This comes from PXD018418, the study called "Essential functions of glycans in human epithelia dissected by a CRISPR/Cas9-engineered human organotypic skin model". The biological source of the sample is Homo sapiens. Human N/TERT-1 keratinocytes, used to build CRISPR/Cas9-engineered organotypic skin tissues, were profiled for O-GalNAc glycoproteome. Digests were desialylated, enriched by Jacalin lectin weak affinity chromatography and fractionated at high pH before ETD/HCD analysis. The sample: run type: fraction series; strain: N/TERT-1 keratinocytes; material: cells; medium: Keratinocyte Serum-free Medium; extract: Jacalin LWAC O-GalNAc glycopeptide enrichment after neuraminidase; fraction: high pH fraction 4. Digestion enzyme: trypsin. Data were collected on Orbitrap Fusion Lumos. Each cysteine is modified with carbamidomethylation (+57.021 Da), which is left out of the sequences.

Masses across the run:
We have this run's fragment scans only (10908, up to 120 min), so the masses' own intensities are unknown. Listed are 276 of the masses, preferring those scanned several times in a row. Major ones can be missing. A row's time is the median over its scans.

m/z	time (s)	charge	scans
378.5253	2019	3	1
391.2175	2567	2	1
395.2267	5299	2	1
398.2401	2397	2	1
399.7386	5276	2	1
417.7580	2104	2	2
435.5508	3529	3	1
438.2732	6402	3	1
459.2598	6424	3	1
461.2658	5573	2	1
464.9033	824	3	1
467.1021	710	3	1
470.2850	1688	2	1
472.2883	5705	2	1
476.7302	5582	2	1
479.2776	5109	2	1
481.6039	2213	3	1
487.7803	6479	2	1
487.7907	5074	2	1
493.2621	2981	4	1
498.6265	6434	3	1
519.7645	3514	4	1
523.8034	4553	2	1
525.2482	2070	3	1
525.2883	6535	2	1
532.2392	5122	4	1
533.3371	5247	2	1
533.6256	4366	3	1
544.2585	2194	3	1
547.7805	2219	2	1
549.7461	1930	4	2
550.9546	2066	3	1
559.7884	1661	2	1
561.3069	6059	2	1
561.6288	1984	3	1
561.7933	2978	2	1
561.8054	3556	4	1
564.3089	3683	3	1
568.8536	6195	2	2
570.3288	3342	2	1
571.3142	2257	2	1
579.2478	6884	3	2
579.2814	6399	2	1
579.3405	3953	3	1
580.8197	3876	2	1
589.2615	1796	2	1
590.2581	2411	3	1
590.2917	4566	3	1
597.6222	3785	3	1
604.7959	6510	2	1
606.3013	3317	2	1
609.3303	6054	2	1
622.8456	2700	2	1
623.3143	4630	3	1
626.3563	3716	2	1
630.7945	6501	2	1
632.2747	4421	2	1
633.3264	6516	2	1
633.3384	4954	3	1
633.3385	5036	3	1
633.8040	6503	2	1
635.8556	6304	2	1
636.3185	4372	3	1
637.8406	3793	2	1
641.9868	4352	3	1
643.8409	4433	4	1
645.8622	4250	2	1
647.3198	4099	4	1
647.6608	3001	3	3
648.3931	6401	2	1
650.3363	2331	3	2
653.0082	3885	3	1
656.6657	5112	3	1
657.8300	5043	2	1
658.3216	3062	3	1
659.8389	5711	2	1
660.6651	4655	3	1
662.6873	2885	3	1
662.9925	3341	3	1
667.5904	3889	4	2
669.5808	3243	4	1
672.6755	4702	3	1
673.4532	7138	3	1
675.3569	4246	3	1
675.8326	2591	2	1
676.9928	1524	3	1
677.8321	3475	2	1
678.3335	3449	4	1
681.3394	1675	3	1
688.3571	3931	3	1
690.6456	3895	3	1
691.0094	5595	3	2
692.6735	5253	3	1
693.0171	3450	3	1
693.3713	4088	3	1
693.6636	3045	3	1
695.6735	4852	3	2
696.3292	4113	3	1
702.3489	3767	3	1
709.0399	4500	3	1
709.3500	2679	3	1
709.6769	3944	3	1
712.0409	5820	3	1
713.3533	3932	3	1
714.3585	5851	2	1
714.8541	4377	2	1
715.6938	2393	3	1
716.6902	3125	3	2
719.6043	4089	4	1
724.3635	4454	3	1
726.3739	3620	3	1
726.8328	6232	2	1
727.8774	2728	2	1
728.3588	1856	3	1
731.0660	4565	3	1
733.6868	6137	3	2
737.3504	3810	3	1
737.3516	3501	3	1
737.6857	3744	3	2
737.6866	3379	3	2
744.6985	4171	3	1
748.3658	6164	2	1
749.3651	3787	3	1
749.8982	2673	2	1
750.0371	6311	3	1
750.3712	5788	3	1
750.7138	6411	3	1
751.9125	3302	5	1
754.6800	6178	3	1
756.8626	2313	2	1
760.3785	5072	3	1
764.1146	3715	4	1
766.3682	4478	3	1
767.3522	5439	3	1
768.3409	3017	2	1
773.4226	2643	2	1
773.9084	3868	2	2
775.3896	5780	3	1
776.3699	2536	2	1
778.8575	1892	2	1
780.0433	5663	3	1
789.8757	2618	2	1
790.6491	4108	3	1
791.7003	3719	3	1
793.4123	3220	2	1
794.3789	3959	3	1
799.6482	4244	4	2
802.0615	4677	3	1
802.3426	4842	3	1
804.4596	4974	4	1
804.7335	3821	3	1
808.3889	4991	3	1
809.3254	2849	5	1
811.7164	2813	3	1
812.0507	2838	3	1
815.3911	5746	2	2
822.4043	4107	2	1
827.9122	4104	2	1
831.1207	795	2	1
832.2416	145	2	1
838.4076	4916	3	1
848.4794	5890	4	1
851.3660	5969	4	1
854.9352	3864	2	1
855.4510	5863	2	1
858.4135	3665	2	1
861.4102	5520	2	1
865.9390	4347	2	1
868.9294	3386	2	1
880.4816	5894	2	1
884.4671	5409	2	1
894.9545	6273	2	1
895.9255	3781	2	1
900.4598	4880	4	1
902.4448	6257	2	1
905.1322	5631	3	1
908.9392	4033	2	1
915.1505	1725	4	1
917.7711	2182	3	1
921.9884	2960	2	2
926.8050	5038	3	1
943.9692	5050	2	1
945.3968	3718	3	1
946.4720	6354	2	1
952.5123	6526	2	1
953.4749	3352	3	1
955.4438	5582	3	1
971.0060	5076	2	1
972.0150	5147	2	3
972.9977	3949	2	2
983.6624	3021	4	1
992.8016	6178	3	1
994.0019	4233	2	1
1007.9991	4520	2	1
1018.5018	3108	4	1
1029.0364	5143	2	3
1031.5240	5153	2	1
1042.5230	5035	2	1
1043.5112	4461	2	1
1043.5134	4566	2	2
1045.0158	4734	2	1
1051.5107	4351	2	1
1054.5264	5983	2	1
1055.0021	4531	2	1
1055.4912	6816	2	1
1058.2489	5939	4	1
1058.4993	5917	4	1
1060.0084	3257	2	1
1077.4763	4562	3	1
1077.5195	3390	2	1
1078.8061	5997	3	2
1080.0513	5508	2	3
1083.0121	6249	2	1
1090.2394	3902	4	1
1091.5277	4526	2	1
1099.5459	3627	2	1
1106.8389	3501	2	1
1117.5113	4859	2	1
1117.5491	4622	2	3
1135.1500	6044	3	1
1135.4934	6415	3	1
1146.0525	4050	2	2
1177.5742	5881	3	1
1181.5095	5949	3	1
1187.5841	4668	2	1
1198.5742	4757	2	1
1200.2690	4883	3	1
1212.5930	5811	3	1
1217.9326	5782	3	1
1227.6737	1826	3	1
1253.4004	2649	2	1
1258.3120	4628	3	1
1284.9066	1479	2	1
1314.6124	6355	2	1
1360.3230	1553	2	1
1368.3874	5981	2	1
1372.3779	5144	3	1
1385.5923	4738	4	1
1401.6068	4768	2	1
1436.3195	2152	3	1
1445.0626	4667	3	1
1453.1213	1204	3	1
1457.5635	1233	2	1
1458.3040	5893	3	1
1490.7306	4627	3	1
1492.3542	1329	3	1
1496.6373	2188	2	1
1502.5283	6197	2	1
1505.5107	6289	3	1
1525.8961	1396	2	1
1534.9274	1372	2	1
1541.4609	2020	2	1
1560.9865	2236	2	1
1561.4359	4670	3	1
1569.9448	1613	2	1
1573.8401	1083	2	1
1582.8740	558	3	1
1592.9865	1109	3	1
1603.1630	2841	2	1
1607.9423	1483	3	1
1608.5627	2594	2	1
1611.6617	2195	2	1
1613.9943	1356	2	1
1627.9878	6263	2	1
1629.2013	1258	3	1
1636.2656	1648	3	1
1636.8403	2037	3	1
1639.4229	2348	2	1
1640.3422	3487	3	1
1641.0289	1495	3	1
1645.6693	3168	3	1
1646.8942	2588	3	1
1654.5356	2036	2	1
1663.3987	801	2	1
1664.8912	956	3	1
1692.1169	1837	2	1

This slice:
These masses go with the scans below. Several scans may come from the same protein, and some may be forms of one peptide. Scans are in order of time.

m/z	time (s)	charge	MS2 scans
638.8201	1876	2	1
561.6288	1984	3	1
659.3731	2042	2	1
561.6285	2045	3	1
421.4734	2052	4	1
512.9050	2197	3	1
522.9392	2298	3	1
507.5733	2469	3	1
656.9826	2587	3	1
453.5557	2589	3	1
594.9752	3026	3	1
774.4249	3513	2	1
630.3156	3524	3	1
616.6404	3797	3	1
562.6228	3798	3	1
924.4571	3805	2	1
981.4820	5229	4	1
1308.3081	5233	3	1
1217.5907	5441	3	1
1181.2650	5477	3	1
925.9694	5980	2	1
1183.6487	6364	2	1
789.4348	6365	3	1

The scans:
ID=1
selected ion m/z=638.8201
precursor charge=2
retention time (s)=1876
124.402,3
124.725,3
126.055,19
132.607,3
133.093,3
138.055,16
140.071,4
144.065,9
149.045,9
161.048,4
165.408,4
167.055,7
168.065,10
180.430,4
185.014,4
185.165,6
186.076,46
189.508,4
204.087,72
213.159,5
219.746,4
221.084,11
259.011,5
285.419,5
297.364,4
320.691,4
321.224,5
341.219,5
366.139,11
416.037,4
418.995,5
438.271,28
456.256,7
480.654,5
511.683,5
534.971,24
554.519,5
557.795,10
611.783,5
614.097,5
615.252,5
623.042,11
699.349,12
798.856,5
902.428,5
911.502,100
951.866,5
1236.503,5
Marked peaks: 138.055: HexNAc fragment oxonium | 144.065: HexNAc fragment oxonium | 168.065: HexNAc-2H2O oxonium | 185.165: a2 | 186.076: HexNAc-H2O oxonium | 204.087: HexNAc oxonium | 213.159: b2 | 341.219: y3 | 366.139: HexHexNAc oxonium | 438.271: y4 | 456.256: Y0++ | 557.795: Y1++ | 699.349: y6 | 911.502: Y0
Possible sequences:
* VLCT(O-HexNAc1Hex1)PPPK	90%
From: Membrane cofactor protein (CD46, P15529)

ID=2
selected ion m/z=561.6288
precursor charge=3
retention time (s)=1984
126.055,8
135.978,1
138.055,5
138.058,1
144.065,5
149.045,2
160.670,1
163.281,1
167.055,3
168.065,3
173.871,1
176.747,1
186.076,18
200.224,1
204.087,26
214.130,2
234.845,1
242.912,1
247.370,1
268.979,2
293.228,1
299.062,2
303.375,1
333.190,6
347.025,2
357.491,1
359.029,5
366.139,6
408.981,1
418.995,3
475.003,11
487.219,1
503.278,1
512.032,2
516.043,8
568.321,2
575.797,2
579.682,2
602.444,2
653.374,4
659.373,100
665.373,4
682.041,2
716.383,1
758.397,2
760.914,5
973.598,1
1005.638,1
Marked peaks: no ion series assigned
Possible sequences: unidentified

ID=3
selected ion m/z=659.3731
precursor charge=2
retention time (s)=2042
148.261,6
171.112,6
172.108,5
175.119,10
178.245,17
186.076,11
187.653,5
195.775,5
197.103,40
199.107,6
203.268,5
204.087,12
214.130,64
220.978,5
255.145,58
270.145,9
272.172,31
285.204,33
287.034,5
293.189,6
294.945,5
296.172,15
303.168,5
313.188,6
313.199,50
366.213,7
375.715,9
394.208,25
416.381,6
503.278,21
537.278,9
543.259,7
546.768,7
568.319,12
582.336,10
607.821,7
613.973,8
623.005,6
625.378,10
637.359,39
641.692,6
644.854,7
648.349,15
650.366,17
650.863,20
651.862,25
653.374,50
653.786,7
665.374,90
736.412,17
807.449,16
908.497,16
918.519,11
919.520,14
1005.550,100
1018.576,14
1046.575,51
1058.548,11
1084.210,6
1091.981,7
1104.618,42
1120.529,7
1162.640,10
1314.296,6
Marked peaks: 171.112: PT-CO internal | 175.119: y1 | 197.103: b2-NH3 | 199.107: PT internal | 214.130: b2 | 255.145: y2-NH3 | 270.145: PTA internal | 272.172: y2 | 285.204: a3 | 296.172: b3-NH3 | 313.199: b3 | 375.715: b8++ | 394.208: PPAQ internal | 503.278: y10++ | 568.319: y5 | 582.336: b6 | 625.378: a7 | 648.349: y6-NH3 | 650.366: p-H2O++ | 650.863: p-NH3++ | 653.374: b7 | 665.374: y6 | 736.412: y7 | 807.449: y8 | 908.497: y9 | 918.519: b10 | 1005.550: y10 | 1018.576: a11 | 1046.575: b11 | 1104.618: y11
Possible sequences:
* GRVPTAAPPAQPR	99%
From: Alpha-1,3-mannosyl-glycoprotein 2-beta-N-acetylglucosaminyltransferase (MGAT1, P26572)

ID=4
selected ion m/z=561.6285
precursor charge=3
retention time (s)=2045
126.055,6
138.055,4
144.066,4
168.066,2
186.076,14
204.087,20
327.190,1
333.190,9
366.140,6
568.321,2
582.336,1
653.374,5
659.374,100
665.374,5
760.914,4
Marked peaks: no ion series assigned
Possible sequences: no peptide assigned

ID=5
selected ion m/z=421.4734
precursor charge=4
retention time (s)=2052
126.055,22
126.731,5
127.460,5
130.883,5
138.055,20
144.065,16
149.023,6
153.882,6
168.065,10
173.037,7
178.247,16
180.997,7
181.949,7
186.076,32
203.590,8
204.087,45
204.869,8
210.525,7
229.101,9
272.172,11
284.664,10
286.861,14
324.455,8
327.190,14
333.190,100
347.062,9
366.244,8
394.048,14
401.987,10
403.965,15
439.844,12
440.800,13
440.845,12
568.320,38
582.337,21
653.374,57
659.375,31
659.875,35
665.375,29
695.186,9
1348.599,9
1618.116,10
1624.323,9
Marked peaks: no ion series assigned
Possible sequences: unknown

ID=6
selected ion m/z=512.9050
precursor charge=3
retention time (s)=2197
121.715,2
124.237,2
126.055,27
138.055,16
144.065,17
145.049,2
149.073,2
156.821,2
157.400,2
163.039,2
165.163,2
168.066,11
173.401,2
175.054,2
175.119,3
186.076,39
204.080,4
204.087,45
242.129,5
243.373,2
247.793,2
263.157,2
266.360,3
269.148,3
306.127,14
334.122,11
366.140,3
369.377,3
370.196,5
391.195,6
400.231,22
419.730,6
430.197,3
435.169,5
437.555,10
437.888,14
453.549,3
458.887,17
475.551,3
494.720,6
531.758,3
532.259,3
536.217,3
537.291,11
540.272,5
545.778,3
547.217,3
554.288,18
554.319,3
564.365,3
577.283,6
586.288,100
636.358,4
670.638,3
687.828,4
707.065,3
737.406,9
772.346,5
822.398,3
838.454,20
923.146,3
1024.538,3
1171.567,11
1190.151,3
Marked peaks: 138.055: HexNAc fragment oxonium | 144.065: HexNAc fragment oxonium | 168.066: HexNAc-2H2O oxonium | 175.119: y1 | 186.076: HexNAc-H2O oxonium | 204.087: HexNAc oxonium | 269.148: y5++ | 306.127: a2 | 334.122: b2 | 366.140: HexHexNAc oxonium | 391.195: Y0+++ | 400.231: y4 | 419.730: y8++ | 435.169: b3 | 458.887: Y1+++ | 536.217: b4 | 537.291: y5 | 586.288: Y0++ | 636.358: y6 | 687.828: Y1++ | 737.406: y7 | 772.346: b6 | 838.454: y8 | 1024.538: y9 | 1171.567: Y0
Possible sequences:
* M(ox)WTTVHPGAR and O-linked sugar of composition HexNAc1Hex1 (+365.132 Da), position not fixed by the fragments	90%
From: UL16-binding protein 2 (ULBP2, Q9BZM5) (or a close relative)

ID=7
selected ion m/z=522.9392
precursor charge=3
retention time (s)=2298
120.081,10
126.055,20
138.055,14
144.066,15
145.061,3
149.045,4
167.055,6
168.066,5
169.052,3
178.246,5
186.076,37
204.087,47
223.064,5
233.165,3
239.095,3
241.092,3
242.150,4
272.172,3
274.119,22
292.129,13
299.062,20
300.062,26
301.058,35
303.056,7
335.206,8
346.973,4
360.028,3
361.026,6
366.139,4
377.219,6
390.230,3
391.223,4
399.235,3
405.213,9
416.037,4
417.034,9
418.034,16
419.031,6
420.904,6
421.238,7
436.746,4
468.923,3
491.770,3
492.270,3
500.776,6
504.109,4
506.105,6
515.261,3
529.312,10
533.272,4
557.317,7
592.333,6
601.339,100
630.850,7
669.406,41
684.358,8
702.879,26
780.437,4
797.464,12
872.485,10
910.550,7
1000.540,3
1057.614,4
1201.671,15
Marked peaks: 120.081: immonium F | 138.055: HexNAc fragment oxonium | 144.066: HexNAc fragment oxonium | 145.061: b2 | 168.066: HexNAc-2H2O oxonium | 186.076: HexNAc-H2O oxonium | 204.087: HexNAc oxonium | 242.150: LQ internal | 272.172: y2 | 274.119: b3-H2O | 292.129: b3 | 335.206: y6++ | 366.139: HexHexNAc oxonium | 377.219: a4 | 390.230: y7-H2O++ | 399.235: y7++ | 405.213: b4 | 468.923: Y1+++ | 515.261: b5-H2O | 529.312: y9++ | 533.272: b5 | 601.339: Y0++ | 669.406: y6 | 702.879: Y1++ | 780.437: y7-NH3 | 797.464: y7 | 910.550: y8 | 1057.614: y9 | 1201.671: Y0
Possible sequences:
* GSFLQPTAKPR with O-linked sugar of composition HexNAc1Hex1 (+365.132 Da) (unlocalised)	90%
From: Olfactomedin-like protein 2A (OLFML2A, Q68BL7)

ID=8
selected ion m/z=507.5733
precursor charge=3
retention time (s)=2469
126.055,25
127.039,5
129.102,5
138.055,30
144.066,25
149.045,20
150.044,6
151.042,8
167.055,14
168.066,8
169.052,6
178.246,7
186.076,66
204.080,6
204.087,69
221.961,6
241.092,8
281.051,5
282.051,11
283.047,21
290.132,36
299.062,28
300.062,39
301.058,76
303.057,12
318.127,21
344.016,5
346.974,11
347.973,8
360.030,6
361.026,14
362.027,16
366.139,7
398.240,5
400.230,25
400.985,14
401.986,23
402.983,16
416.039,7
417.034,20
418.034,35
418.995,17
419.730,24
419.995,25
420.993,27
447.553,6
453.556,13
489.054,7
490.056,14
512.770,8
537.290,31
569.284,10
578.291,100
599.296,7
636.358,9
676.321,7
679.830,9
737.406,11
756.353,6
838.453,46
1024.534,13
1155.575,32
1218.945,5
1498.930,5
Marked peaks: 138.055: HexNAc fragment oxonium | 144.066: HexNAc fragment oxonium | 168.066: HexNAc-2H2O oxonium | 186.076: HexNAc-H2O oxonium | 204.087: HexNAc oxonium | 290.132: a2 | 318.127: b2 | 366.139: HexHexNAc oxonium | 400.230: y4 | 419.730: y8++ | 453.556: Y1+++ | 512.770: y9++ | 537.290: y5 | 578.291: Y0++ | 636.358: y6 | 679.830: Y1++ | 737.406: y7 | 756.353: b6 | 838.453: y8 | 1024.534: y9 | 1155.575: Y0
Possible sequences:
* MWTTVHPGAR plus O-linked sugar of composition HexNAc1Hex1 (+365.132 Da), site not determined	90%
From: UL16-binding protein 2 (ULBP2, Q9BZM5) (or a close relative)

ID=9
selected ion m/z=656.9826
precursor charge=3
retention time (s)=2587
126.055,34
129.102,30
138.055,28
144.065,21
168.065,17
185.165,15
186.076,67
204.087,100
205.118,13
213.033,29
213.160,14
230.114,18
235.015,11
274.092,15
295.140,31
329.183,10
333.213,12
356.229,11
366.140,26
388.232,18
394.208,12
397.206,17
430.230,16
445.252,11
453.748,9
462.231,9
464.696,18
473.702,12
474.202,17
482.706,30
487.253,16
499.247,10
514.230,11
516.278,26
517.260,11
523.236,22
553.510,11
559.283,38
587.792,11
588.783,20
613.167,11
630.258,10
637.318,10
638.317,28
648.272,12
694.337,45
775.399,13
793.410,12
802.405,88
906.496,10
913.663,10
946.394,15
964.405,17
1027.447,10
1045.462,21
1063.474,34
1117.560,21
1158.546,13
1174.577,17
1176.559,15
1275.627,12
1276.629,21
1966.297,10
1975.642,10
Marked peaks: no ion series assigned
Possible sequences: unidentified

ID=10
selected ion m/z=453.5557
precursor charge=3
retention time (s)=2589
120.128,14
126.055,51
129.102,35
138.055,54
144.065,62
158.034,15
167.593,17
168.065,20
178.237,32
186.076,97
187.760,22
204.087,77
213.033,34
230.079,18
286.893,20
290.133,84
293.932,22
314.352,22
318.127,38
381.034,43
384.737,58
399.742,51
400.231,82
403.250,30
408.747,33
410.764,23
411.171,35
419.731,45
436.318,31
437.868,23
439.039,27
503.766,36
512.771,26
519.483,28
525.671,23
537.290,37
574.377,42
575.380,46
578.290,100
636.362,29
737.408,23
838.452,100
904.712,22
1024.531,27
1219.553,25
Marked peaks: 138.055: HexNAc fragment oxonium | 144.065: HexNAc fragment oxonium | 168.065: HexNAc-2H2O oxonium | 186.076: HexNAc-H2O oxonium | 204.087: HexNAc oxonium | 290.133: a2 | 318.127: b2 | 400.231: y4 | 419.731: y8++ | 503.766: y9-H2O++ | 512.771: y9++ | 537.290: y5 | 578.290: Y0++ | 636.362: y6 | 737.408: y7 | 838.452: y8 | 1024.531: y9
Possible sequences:
* MWTTVHPGAR, carrying O-linked sugar of composition HexNAc1 (+203.079 Da) at an undetermined site	90%
From: UL16-binding protein 2 (ULBP2, Q9BZM5) (or a close relative)

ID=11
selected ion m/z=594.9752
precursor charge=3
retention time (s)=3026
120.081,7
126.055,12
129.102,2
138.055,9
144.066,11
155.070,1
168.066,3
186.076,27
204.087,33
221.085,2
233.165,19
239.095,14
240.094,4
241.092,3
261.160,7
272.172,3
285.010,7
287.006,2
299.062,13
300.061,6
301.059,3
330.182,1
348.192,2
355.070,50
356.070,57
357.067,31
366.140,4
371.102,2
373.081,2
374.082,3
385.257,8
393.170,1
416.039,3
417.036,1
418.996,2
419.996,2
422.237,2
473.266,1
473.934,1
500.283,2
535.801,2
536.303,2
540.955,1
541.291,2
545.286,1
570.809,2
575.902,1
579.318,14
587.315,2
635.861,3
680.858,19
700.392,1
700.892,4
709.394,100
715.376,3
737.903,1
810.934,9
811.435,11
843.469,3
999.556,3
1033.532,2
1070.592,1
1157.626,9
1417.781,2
Marked peaks: 120.081: immonium F | 138.055: HexNAc fragment oxonium | 144.066: HexNAc fragment oxonium | 168.066: HexNAc-2H2O oxonium | 186.076: HexNAc-H2O oxonium | 204.087: HexNAc oxonium | 233.165: a2 | 261.160: b2 | 272.172: y2 | 330.182: b3-H2O | 348.192: b3 | 366.140: HexHexNAc oxonium | 385.257: y3 | 422.237: y7++ | 473.266: Y0+++ | 500.283: y4 | 535.801: y10++ | 536.303: y10++ isotope | 540.955: Y1+++ | 541.291: Y1+++ isotope | 570.809: y11-NH3++ | 579.318: y11++ | 587.315: y5 | 635.861: y12++ | 709.394: Y0++ | 715.376: y6 | 810.934: Y1++ | 811.435: Y1++ isotope | 843.469: y7 | 999.556: y9 | 1033.532: b10 | 1070.592: y10 | 1157.626: y11 | 1417.781: Y0
Possible sequences:
* FLSAGVKQSDLPR with O-linked sugar of composition HexNAc1Hex1 (+365.132 Da); the site is not settled	90%
From: Carbohydrate sulfotransferase 12 (CHST12, Q9NRB3)

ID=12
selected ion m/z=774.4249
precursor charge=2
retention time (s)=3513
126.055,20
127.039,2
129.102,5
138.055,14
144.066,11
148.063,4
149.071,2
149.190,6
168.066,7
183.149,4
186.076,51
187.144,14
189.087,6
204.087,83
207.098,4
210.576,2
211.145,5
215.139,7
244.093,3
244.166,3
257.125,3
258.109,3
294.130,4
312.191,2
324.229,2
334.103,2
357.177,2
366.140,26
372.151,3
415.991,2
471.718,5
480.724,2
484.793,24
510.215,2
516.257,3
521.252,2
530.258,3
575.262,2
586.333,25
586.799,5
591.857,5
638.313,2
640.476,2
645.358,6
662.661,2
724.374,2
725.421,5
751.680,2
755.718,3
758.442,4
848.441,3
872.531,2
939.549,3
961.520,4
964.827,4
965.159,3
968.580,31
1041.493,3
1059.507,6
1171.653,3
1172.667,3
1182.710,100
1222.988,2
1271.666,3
Marked peaks: 129.102: y1-H2O | 138.055: HexNAc fragment oxonium | 144.066: HexNAc fragment oxonium | 168.066: HexNAc-2H2O oxonium | 183.149: LP-CO internal | 186.076: HexNAc-H2O oxonium | 187.144: a2 | 204.087: HexNAc oxonium | 211.145: LP internal | 215.139: b2 | 244.166: y2 | 312.191: b3 | 324.229: LPI internal | 366.140: HexHexNAc oxonium | 484.793: y9++ | 591.857: Y0++ | 645.358: y6 | 758.442: y7 | 939.549: b9 | 968.580: y9 | 1182.710: Y0
Possible sequences:
* TLPILTTQAPK and O-linked sugar of composition HexNAc1Hex1 (+365.132 Da), position not fixed by the fragments	90%
From: Collagen alpha-1(XII) chain (COL12A1, Q99715)

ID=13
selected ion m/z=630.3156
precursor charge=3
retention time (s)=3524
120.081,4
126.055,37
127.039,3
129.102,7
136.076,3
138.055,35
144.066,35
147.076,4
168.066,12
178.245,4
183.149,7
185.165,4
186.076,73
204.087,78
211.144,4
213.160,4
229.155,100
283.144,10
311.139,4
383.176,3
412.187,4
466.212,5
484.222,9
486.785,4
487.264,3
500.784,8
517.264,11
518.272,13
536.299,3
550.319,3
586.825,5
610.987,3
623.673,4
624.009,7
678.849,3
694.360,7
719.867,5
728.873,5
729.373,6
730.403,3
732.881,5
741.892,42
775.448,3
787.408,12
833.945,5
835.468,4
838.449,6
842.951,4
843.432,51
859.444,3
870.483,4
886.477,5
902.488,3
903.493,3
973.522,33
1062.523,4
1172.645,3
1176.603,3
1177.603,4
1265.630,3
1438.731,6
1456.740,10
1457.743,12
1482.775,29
Marked peaks: no ion series assigned
Possible sequences: unidentified

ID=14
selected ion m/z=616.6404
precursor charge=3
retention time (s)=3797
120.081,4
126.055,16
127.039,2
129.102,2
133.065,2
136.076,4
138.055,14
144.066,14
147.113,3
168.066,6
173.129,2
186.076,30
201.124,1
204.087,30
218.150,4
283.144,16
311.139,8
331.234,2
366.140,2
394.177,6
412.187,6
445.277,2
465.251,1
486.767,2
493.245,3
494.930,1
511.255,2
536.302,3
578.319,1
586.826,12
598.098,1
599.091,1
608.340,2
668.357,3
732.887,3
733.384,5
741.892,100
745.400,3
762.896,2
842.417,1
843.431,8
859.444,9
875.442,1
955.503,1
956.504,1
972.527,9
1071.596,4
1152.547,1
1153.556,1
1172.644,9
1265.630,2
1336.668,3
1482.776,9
Marked peaks: 120.081: immonium F | 129.102: y1-H2O | 136.076: immonium Y | 138.055: HexNAc fragment oxonium | 144.066: HexNAc fragment oxonium | 147.113: y1 | 168.066: HexNAc-2H2O oxonium | 186.076: HexNAc-H2O oxonium | 201.124: y2-NH3 | 204.087: HexNAc oxonium | 218.150: y2 | 283.144: a2 | 311.139: b2 | 331.234: y3 | 366.140: HexHexNAc oxonium | 394.177: b3-H2O | 412.187: b3 | 445.277: y4 | 486.767: y8++ | 493.245: b4-H2O | 494.930: Y0+++ | 511.255: b4 | 536.302: y9++ | 586.826: y10++ | 608.340: y5 | 668.357: y11++ | 741.892: Y0++ | 745.400: y6 | 842.417: y7-NH3 | 843.431: Y1++ | 859.444: y7 | 875.442: b7 | 955.503: y8-NH3 | 956.504: y8-NH3 isotope | 972.527: y8 | 1071.596: y9 | 1152.547: b9 | 1153.556: b9 isotope | 1172.644: y10 | 1265.630: b10 | 1336.668: b11 | 1482.776: Y0
Possible sequences:
* FYT(O-HexNAc1Hex1)VINHYNLAK	90%
From: Neuronal vesicle trafficking-associated protein 1 (NSG1, P42857)

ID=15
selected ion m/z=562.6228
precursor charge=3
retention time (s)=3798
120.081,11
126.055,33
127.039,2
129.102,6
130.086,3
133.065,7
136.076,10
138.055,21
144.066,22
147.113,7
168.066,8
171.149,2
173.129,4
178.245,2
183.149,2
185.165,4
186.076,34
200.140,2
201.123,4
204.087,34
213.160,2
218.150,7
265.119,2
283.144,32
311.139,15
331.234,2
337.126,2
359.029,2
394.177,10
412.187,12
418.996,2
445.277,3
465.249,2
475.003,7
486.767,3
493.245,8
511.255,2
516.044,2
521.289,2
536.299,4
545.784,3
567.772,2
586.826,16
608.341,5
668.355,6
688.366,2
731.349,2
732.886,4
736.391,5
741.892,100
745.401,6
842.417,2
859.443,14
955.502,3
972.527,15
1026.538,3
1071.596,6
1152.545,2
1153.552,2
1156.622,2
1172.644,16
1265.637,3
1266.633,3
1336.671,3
Marked peaks: 120.081: immonium F | 129.102: y1-H2O | 130.086: y1-NH3 | 136.076: immonium Y | 138.055: HexNAc fragment oxonium | 144.066: HexNAc fragment oxonium | 147.113: y1 | 168.066: HexNAc-2H2O oxonium | 185.165: VI-CO internal | 186.076: HexNAc-H2O oxonium | 200.140: y2-H2O | 201.123: y2-NH3 | 204.087: HexNAc oxonium | 213.160: VI internal | 218.150: y2 | 265.119: YT internal | 283.144: a2 | 311.139: b2 | 331.234: y3 | 394.177: b3-H2O | 412.187: b3 | 445.277: y4 | 486.767: y8++ | 493.245: b4-H2O | 511.255: b4 | 536.299: y9++ | 567.772: b9-H2O++ | 586.826: y10++ | 608.341: y5 | 668.355: y11++ | 741.892: Y0++ | 745.401: y6 | 842.417: y7-NH3 | 859.443: y7 | 955.502: y8-NH3 | 972.527: y8 | 1071.596: y9 | 1152.545: b9 | 1153.552: b9 isotope | 1172.644: y10 | 1265.637: b10 | 1266.633: b10 isotope | 1336.671: b11
Possible sequences:
* FYT(O-HexNAc1)VINHYNLAK	90%
From: Neuronal vesicle trafficking-associated protein 1 (NSG1, P42857)

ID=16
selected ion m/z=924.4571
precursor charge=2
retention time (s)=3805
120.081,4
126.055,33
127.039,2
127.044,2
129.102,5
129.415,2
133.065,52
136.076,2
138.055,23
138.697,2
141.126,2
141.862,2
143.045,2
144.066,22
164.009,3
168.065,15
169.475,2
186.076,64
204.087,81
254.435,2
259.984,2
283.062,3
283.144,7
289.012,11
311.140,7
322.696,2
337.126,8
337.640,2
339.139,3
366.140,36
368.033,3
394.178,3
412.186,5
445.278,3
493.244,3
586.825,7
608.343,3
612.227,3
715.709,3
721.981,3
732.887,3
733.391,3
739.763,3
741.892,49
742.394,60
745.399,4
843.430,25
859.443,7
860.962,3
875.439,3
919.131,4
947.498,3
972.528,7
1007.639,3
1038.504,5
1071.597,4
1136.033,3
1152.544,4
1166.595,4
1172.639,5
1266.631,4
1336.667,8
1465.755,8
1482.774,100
Marked peaks: 120.081: immonium F | 129.102: y1-H2O | 136.076: immonium Y | 138.055: HexNAc fragment oxonium | 144.066: HexNAc fragment oxonium | 168.065: HexNAc-2H2O oxonium | 186.076: HexNAc-H2O oxonium | 204.087: HexNAc oxonium | 283.144: a2 | 311.140: b2 | 366.140: HexHexNAc oxonium | 394.178: b3-H2O | 412.186: b3 | 445.278: y4 | 493.244: b4-H2O | 586.825: y10++ | 608.343: y5 | 741.892: Y0++ | 742.394: Y0++ isotope | 745.399: y6 | 843.430: Y1++ | 859.443: y7 | 875.439: b7 | 972.528: y8 | 1038.504: b8 | 1071.597: y9 | 1152.544: b9 | 1172.639: y10 | 1336.667: b11 | 1482.774: Y0
Possible sequences:
* FYT(O-HexNAc1Hex1)VINHYNLAK	90%
From: Neuronal vesicle trafficking-associated protein 1 (NSG1, P42857)

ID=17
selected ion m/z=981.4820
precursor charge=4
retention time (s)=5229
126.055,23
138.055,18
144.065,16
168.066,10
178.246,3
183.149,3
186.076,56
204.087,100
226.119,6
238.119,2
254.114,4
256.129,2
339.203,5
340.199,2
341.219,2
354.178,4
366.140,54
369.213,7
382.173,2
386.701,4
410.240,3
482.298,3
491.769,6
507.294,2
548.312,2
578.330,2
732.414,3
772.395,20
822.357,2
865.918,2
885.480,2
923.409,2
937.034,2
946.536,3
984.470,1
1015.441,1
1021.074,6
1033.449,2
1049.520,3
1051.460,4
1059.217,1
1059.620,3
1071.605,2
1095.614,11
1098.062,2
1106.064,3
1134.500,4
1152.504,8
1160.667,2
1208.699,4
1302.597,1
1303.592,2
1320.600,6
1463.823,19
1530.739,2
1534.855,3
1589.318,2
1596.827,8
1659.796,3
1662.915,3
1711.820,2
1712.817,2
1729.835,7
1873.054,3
Marked peaks: 138.055: HexNAc fragment oxonium | 144.065: HexNAc fragment oxonium | 168.066: HexNAc-2H2O oxonium | 186.076: HexNAc-H2O oxonium | 204.087: HexNAc oxonium | 238.119: APS-H2O internal | 256.129: APS internal | 339.203: PIQ internal | 366.140: HexHexNAc oxonium | 369.213: PSAI internal | 386.701: y7++ | 410.240: APIQ internal | 482.298: PSAIL internal | 491.769: y9++ | 507.294: PAPIQ internal | 548.312: y10++ | 578.330: PAPIQA internal | 732.414: y14++ | 772.395: y7 | 822.357: b7 | 885.480: y8 | 923.409: b8 | 937.034: y18++ | 1021.074: y20++ | 1033.449: b9-H2O | 1051.460: b9 | 1071.605: y21++ | 1095.614: y10 | 1134.500: b10-H2O | 1152.504: b10 | 1208.699: y11 | 1302.597: b12-H2O | 1303.592: b12-H2O isotope | 1320.600: b12 | 1463.823: y14 | 1530.739: b14 | 1534.855: y15 | 1596.827: Y0++ | 1662.915: y16 | 1711.820: b16-H2O | 1712.817: b16-NH3 | 1729.835: b16 | 1873.054: y18
Possible sequences:
* IEETTM(ox)TTQTPAPIQAPSAILPLPGQSVER, carrying O-linked sugar of composition HexNAc2Hex2 (+730.264 Da) at an undetermined site	90%
From: Inter-alpha-trypsin inhibitor heavy chain H4 (ITIH4, Q14624)

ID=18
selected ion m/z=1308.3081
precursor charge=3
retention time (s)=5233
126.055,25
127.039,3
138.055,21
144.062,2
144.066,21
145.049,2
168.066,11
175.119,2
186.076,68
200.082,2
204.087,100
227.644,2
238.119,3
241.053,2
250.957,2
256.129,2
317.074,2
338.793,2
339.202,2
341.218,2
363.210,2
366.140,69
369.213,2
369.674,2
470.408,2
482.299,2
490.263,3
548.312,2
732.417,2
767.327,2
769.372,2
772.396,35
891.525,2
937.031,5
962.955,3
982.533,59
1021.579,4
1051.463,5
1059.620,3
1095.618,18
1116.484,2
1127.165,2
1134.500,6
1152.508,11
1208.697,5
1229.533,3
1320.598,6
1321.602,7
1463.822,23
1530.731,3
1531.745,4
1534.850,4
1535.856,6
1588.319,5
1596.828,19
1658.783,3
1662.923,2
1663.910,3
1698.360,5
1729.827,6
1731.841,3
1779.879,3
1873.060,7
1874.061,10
Marked peaks: 138.055: HexNAc fragment oxonium | 144.066: HexNAc fragment oxonium | 168.066: HexNAc-2H2O oxonium | 175.119: y1 | 186.076: HexNAc-H2O oxonium | 204.087: HexNAc oxonium | 238.119: APS-H2O internal | 256.129: APS internal | 339.202: PIQ internal | 366.140: HexHexNAc oxonium | 369.213: PSAI internal | 482.299: PSAIL internal | 490.263: y4 | 548.312: y10++ | 732.417: y14++ | 772.396: y7 | 937.031: y18++ | 982.533: y9 | 1051.463: b9 | 1095.618: y10 | 1134.500: b10-H2O | 1152.508: b10 | 1208.697: y11 | 1320.598: b12 | 1321.602: b12 isotope | 1463.822: y14 | 1530.731: b14 | 1531.745: b14 isotope | 1534.850: y15 | 1535.856: y15 isotope | 1596.828: Y0++ | 1658.783: b15 | 1662.923: y16 | 1698.360: Y1++ | 1729.827: b16 | 1873.060: y18 | 1874.061: y18 isotope
Possible sequences:
* IEETTM(ox)TTQTPAPIQAPSAILPLPGQSVER + O-linked sugar of composition HexNAc2Hex2 (+730.264 Da) (site open)	90%
From: Inter-alpha-trypsin inhibitor heavy chain H4 (ITIH4, Q14624)

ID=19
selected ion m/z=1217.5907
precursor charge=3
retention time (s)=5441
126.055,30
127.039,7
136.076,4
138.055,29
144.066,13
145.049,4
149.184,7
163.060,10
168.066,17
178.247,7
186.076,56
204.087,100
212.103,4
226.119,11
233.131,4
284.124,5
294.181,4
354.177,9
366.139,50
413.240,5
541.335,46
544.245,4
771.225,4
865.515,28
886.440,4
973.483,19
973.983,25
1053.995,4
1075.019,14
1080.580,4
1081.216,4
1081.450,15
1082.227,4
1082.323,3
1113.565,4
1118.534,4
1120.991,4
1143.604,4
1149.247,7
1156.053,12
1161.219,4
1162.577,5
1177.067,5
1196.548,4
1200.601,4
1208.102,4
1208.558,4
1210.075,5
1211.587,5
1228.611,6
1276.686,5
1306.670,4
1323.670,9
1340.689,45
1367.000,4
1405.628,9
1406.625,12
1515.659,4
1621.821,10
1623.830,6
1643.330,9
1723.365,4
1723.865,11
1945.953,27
Marked peaks: no ion series assigned
Possible sequences: no peptide assigned

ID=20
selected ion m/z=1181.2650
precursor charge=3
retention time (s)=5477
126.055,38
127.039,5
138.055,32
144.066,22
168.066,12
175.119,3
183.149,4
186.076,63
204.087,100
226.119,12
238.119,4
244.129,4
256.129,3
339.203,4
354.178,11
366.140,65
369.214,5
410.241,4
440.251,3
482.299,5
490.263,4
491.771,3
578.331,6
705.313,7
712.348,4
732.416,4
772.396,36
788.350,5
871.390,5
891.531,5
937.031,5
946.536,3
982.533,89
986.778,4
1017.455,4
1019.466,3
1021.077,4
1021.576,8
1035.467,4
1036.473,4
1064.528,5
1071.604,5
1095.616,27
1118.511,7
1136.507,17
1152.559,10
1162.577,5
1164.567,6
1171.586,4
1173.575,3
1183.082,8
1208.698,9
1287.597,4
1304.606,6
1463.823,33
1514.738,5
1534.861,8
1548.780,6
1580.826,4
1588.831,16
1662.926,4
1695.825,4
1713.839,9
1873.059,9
Marked peaks: 138.055: HexNAc fragment oxonium | 144.066: HexNAc fragment oxonium | 168.066: HexNAc-2H2O oxonium | 175.119: y1 | 186.076: HexNAc-H2O oxonium | 204.087: HexNAc oxonium | 238.119: APS-H2O internal | 256.129: APS internal | 339.203: PIQ internal | 366.140: HexHexNAc oxonium | 369.214: PSAI internal | 410.241: APIQ internal | 482.299: PSAIL internal | 490.263: y4 | 491.771: y9++ | 578.331: PAPIQA internal | 705.313: b6 | 732.416: y14++ | 772.396: y7 | 788.350: b7-H2O | 937.031: y18++ | 982.533: y9 | 1017.455: b9-H2O | 1021.077: y20++ | 1021.576: y20++ isotope | 1035.467: b9 | 1036.473: b9 isotope | 1071.604: y21++ | 1095.616: y10 | 1118.511: b10-H2O | 1136.507: b10 | 1208.698: y11 | 1304.606: b12 | 1463.823: y14 | 1514.738: b14 | 1534.861: y15 | 1588.831: Y0++ | 1662.926: y16 | 1695.825: b16-H2O | 1713.839: b16 | 1873.059: y18
Possible sequences:
* IEETTMTTQTPAPIQAPSAILPLPGQSVER, carrying O-linked sugar of composition HexNAc1Hex1 (+365.132 Da) at an undetermined site	90%
From: Inter-alpha-trypsin inhibitor heavy chain H4 (ITIH4, Q14624)

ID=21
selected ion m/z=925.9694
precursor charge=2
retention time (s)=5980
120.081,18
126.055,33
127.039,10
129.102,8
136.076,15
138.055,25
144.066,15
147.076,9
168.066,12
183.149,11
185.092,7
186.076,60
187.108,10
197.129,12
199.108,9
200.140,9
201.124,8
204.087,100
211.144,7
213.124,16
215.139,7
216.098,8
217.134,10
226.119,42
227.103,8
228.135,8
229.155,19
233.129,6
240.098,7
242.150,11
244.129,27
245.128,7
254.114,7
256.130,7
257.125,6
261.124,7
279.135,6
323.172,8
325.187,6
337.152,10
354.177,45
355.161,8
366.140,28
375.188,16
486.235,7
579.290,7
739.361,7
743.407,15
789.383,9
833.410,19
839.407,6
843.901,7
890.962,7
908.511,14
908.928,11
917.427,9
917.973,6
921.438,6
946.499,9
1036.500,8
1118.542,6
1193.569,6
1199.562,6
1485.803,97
Marked peaks: no ion series assigned
Possible sequences: unassigned

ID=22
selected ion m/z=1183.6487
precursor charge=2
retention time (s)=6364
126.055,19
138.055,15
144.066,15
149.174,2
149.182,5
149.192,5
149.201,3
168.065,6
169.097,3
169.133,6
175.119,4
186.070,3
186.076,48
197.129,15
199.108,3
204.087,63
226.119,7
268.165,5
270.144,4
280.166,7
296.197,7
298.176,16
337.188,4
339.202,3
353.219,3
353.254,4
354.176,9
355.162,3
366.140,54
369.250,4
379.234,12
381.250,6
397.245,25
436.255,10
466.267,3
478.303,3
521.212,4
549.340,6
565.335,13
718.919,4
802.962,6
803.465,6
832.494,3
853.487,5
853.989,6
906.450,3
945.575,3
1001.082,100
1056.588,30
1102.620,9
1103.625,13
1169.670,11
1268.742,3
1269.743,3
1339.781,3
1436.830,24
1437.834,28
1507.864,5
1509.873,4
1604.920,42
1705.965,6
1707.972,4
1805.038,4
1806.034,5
Marked peaks: 138.055: HexNAc fragment oxonium | 144.066: HexNAc fragment oxonium | 168.065: HexNAc-2H2O oxonium | 169.097: PA internal | 169.133: a2 | 175.119: y1 | 186.076: HexNAc-H2O oxonium | 197.129: b2 | 199.108: TP internal | 204.087: HexNAc oxonium | 268.165: PAV internal | 270.144: TPA internal | 280.166: PVT-H2O internal | 296.197: b3 | 298.176: PVT internal | 337.188: PAPA internal | 339.202: APAV internal | 366.140: HexHexNAc oxonium | 369.250: a4 | 379.234: b4-H2O | 381.250: PAVI internal | 397.245: b4 | 436.255: PAPAV internal | 466.267: PVTPA internal | 478.303: PAVIP internal | 521.212: y4 | 549.340: PAPAVI internal | 565.335: b6 | 718.919: y13++ | 802.962: y15++ | 803.465: y15++ isotope | 832.494: b9 | 853.487: y16++ | 853.989: y16++ isotope | 945.575: b10 | 1001.082: Y0++ | 1056.588: y9 | 1102.620: Y1++ | 1169.670: y10 | 1268.742: y11 | 1269.743: y11 isotope | 1339.781: y12 | 1436.830: y13 | 1437.834: y13 isotope | 1507.864: y14 | 1604.920: y15 | 1705.965: y16 | 1805.038: y17 | 1806.034: y17 isotope
Possible sequences:
* VPVT(O-HexNAc1Hex1)PAPAVIPILVIACDR	90%
From: Alpha-1,3-mannosyl-glycoprotein 2-beta-N-acetylglucosaminyltransferase (MGAT1, P26572)

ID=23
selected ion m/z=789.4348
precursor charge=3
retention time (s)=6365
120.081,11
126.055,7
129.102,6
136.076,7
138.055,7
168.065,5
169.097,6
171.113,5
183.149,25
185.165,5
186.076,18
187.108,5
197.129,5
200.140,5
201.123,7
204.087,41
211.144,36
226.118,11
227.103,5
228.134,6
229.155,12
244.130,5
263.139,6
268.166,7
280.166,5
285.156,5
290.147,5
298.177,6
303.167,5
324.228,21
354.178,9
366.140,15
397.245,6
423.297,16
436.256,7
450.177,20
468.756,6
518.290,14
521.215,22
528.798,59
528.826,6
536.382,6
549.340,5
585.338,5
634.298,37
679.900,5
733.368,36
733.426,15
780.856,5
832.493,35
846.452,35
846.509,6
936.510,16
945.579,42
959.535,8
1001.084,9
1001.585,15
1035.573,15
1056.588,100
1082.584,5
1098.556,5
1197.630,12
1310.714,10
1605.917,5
Marked peaks: 138.055: HexNAc fragment oxonium | 168.065: HexNAc-2H2O oxonium | 169.097: PA internal | 171.113: AV internal | 183.149: IP-CO internal | 186.076: HexNAc-H2O oxonium | 197.129: b2 | 201.123: VT internal | 204.087: HexNAc oxonium | 211.144: IP internal | 268.166: PAV internal | 280.166: PVT-H2O internal | 290.147: y2 | 298.177: PVT internal | 324.228: IPI internal | 366.140: HexHexNAc oxonium | 397.245: b4 | 423.297: VIPI internal | 436.256: PAPAV internal | 450.177: y3 | 521.215: y4 | 528.798: y9++ | 536.382: PILVI internal | 549.340: PAPAVI internal | 585.338: y10++ | 634.298: y5 | 733.368: y6 | 733.426: b8 | 832.493: b9 | 846.452: y7 | 945.579: b10 | 959.535: y8 | 1001.084: Y0++ | 1001.585: Y0++ isotope | 1056.588: y9
Possible sequences:
* VPVT(O-HexNAc1Hex1)PAPAVIPILVIACDR	90%
From: Alpha-1,3-mannosyl-glycoprotein 2-beta-N-acetylglucosaminyltransferase (MGAT1, P26572)

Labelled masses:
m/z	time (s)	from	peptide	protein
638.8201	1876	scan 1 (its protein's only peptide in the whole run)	VLCT(O-HexNAc1Hex1)PPPK	CD46 (rests on one peptide)
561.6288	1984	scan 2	unlabelled	-
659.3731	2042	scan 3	GRVPTAAPPAQPR	MGAT1
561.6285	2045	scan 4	unlabelled	-
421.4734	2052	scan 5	unlabelled	-
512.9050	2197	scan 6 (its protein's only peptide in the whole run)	M(ox)WTTVHPGAR + O-linked sugar of composition HexNAc1Hex1 (+365.132 Da) (site open)	ULBP2 (or a close relative) (rests on one peptide)
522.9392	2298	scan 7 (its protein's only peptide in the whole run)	GSFLQPTAKPR, carrying O-linked sugar of composition HexNAc1Hex1 (+365.132 Da) at an undetermined site	OLFML2A (rests on one peptide)
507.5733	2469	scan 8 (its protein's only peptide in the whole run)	MWTTVHPGAR with O-linked sugar of composition HexNAc1Hex1 (+365.132 Da) (unlocalised)	ULBP2 (or a close relative) (rests on one peptide)
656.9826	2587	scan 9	unlabelled	-
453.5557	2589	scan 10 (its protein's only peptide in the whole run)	MWTTVHPGAR + O-linked sugar of composition HexNAc1 (+203.079 Da) (site open)	ULBP2 (or a close relative) (rests on one peptide)
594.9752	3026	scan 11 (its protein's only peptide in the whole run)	FLSAGVKQSDLPR + O-linked sugar of composition HexNAc1Hex1 (+365.132 Da) (site open)	CHST12 (rests on one peptide)
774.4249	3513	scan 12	TLPILTTQAPK, carrying O-linked sugar of composition HexNAc1Hex1 (+365.132 Da) at an undetermined site	COL12A1
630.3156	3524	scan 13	unlabelled	-
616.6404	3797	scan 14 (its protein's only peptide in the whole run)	FYT(O-HexNAc1Hex1)VINHYNLAK	NSG1 (rests on one peptide)
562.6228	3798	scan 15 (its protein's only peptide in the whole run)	FYT(O-HexNAc1)VINHYNLAK	NSG1 (rests on one peptide)
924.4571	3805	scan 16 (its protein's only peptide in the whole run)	FYT(O-HexNAc1Hex1)VINHYNLAK	NSG1 (rests on one peptide)
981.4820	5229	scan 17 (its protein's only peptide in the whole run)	IEETTM(ox)TTQTPAPIQAPSAILPLPGQSVER with O-linked sugar of composition HexNAc2Hex2 (+730.264 Da) (unlocalised)	ITIH4 (rests on one peptide)
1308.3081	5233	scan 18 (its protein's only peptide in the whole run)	IEETTM(ox)TTQTPAPIQAPSAILPLPGQSVER with O-linked sugar of composition HexNAc2Hex2 (+730.264 Da) (unlocalised)	ITIH4 (rests on one peptide)
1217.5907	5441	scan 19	unlabelled	-
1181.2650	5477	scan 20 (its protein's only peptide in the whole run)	IEETTMTTQTPAPIQAPSAILPLPGQSVER and O-linked sugar of composition HexNAc1Hex1 (+365.132 Da), position not fixed by the fragments	ITIH4 (rests on one peptide)
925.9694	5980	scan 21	unlabelled	-
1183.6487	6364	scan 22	VPVT(O-HexNAc1Hex1)PAPAVIPILVIACDR	MGAT1
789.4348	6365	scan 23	VPVT(O-HexNAc1Hex1)PAPAVIPILVIACDR	MGAT1

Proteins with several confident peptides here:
- Scans 3, 22 and 23: 2 peptides of Alpha-1,3-mannosyl-glycoprotein 2-beta-N-acetylglucosaminyltransferase (MGAT1, P26572). These scans cover residues 84-115 of its 445 residues.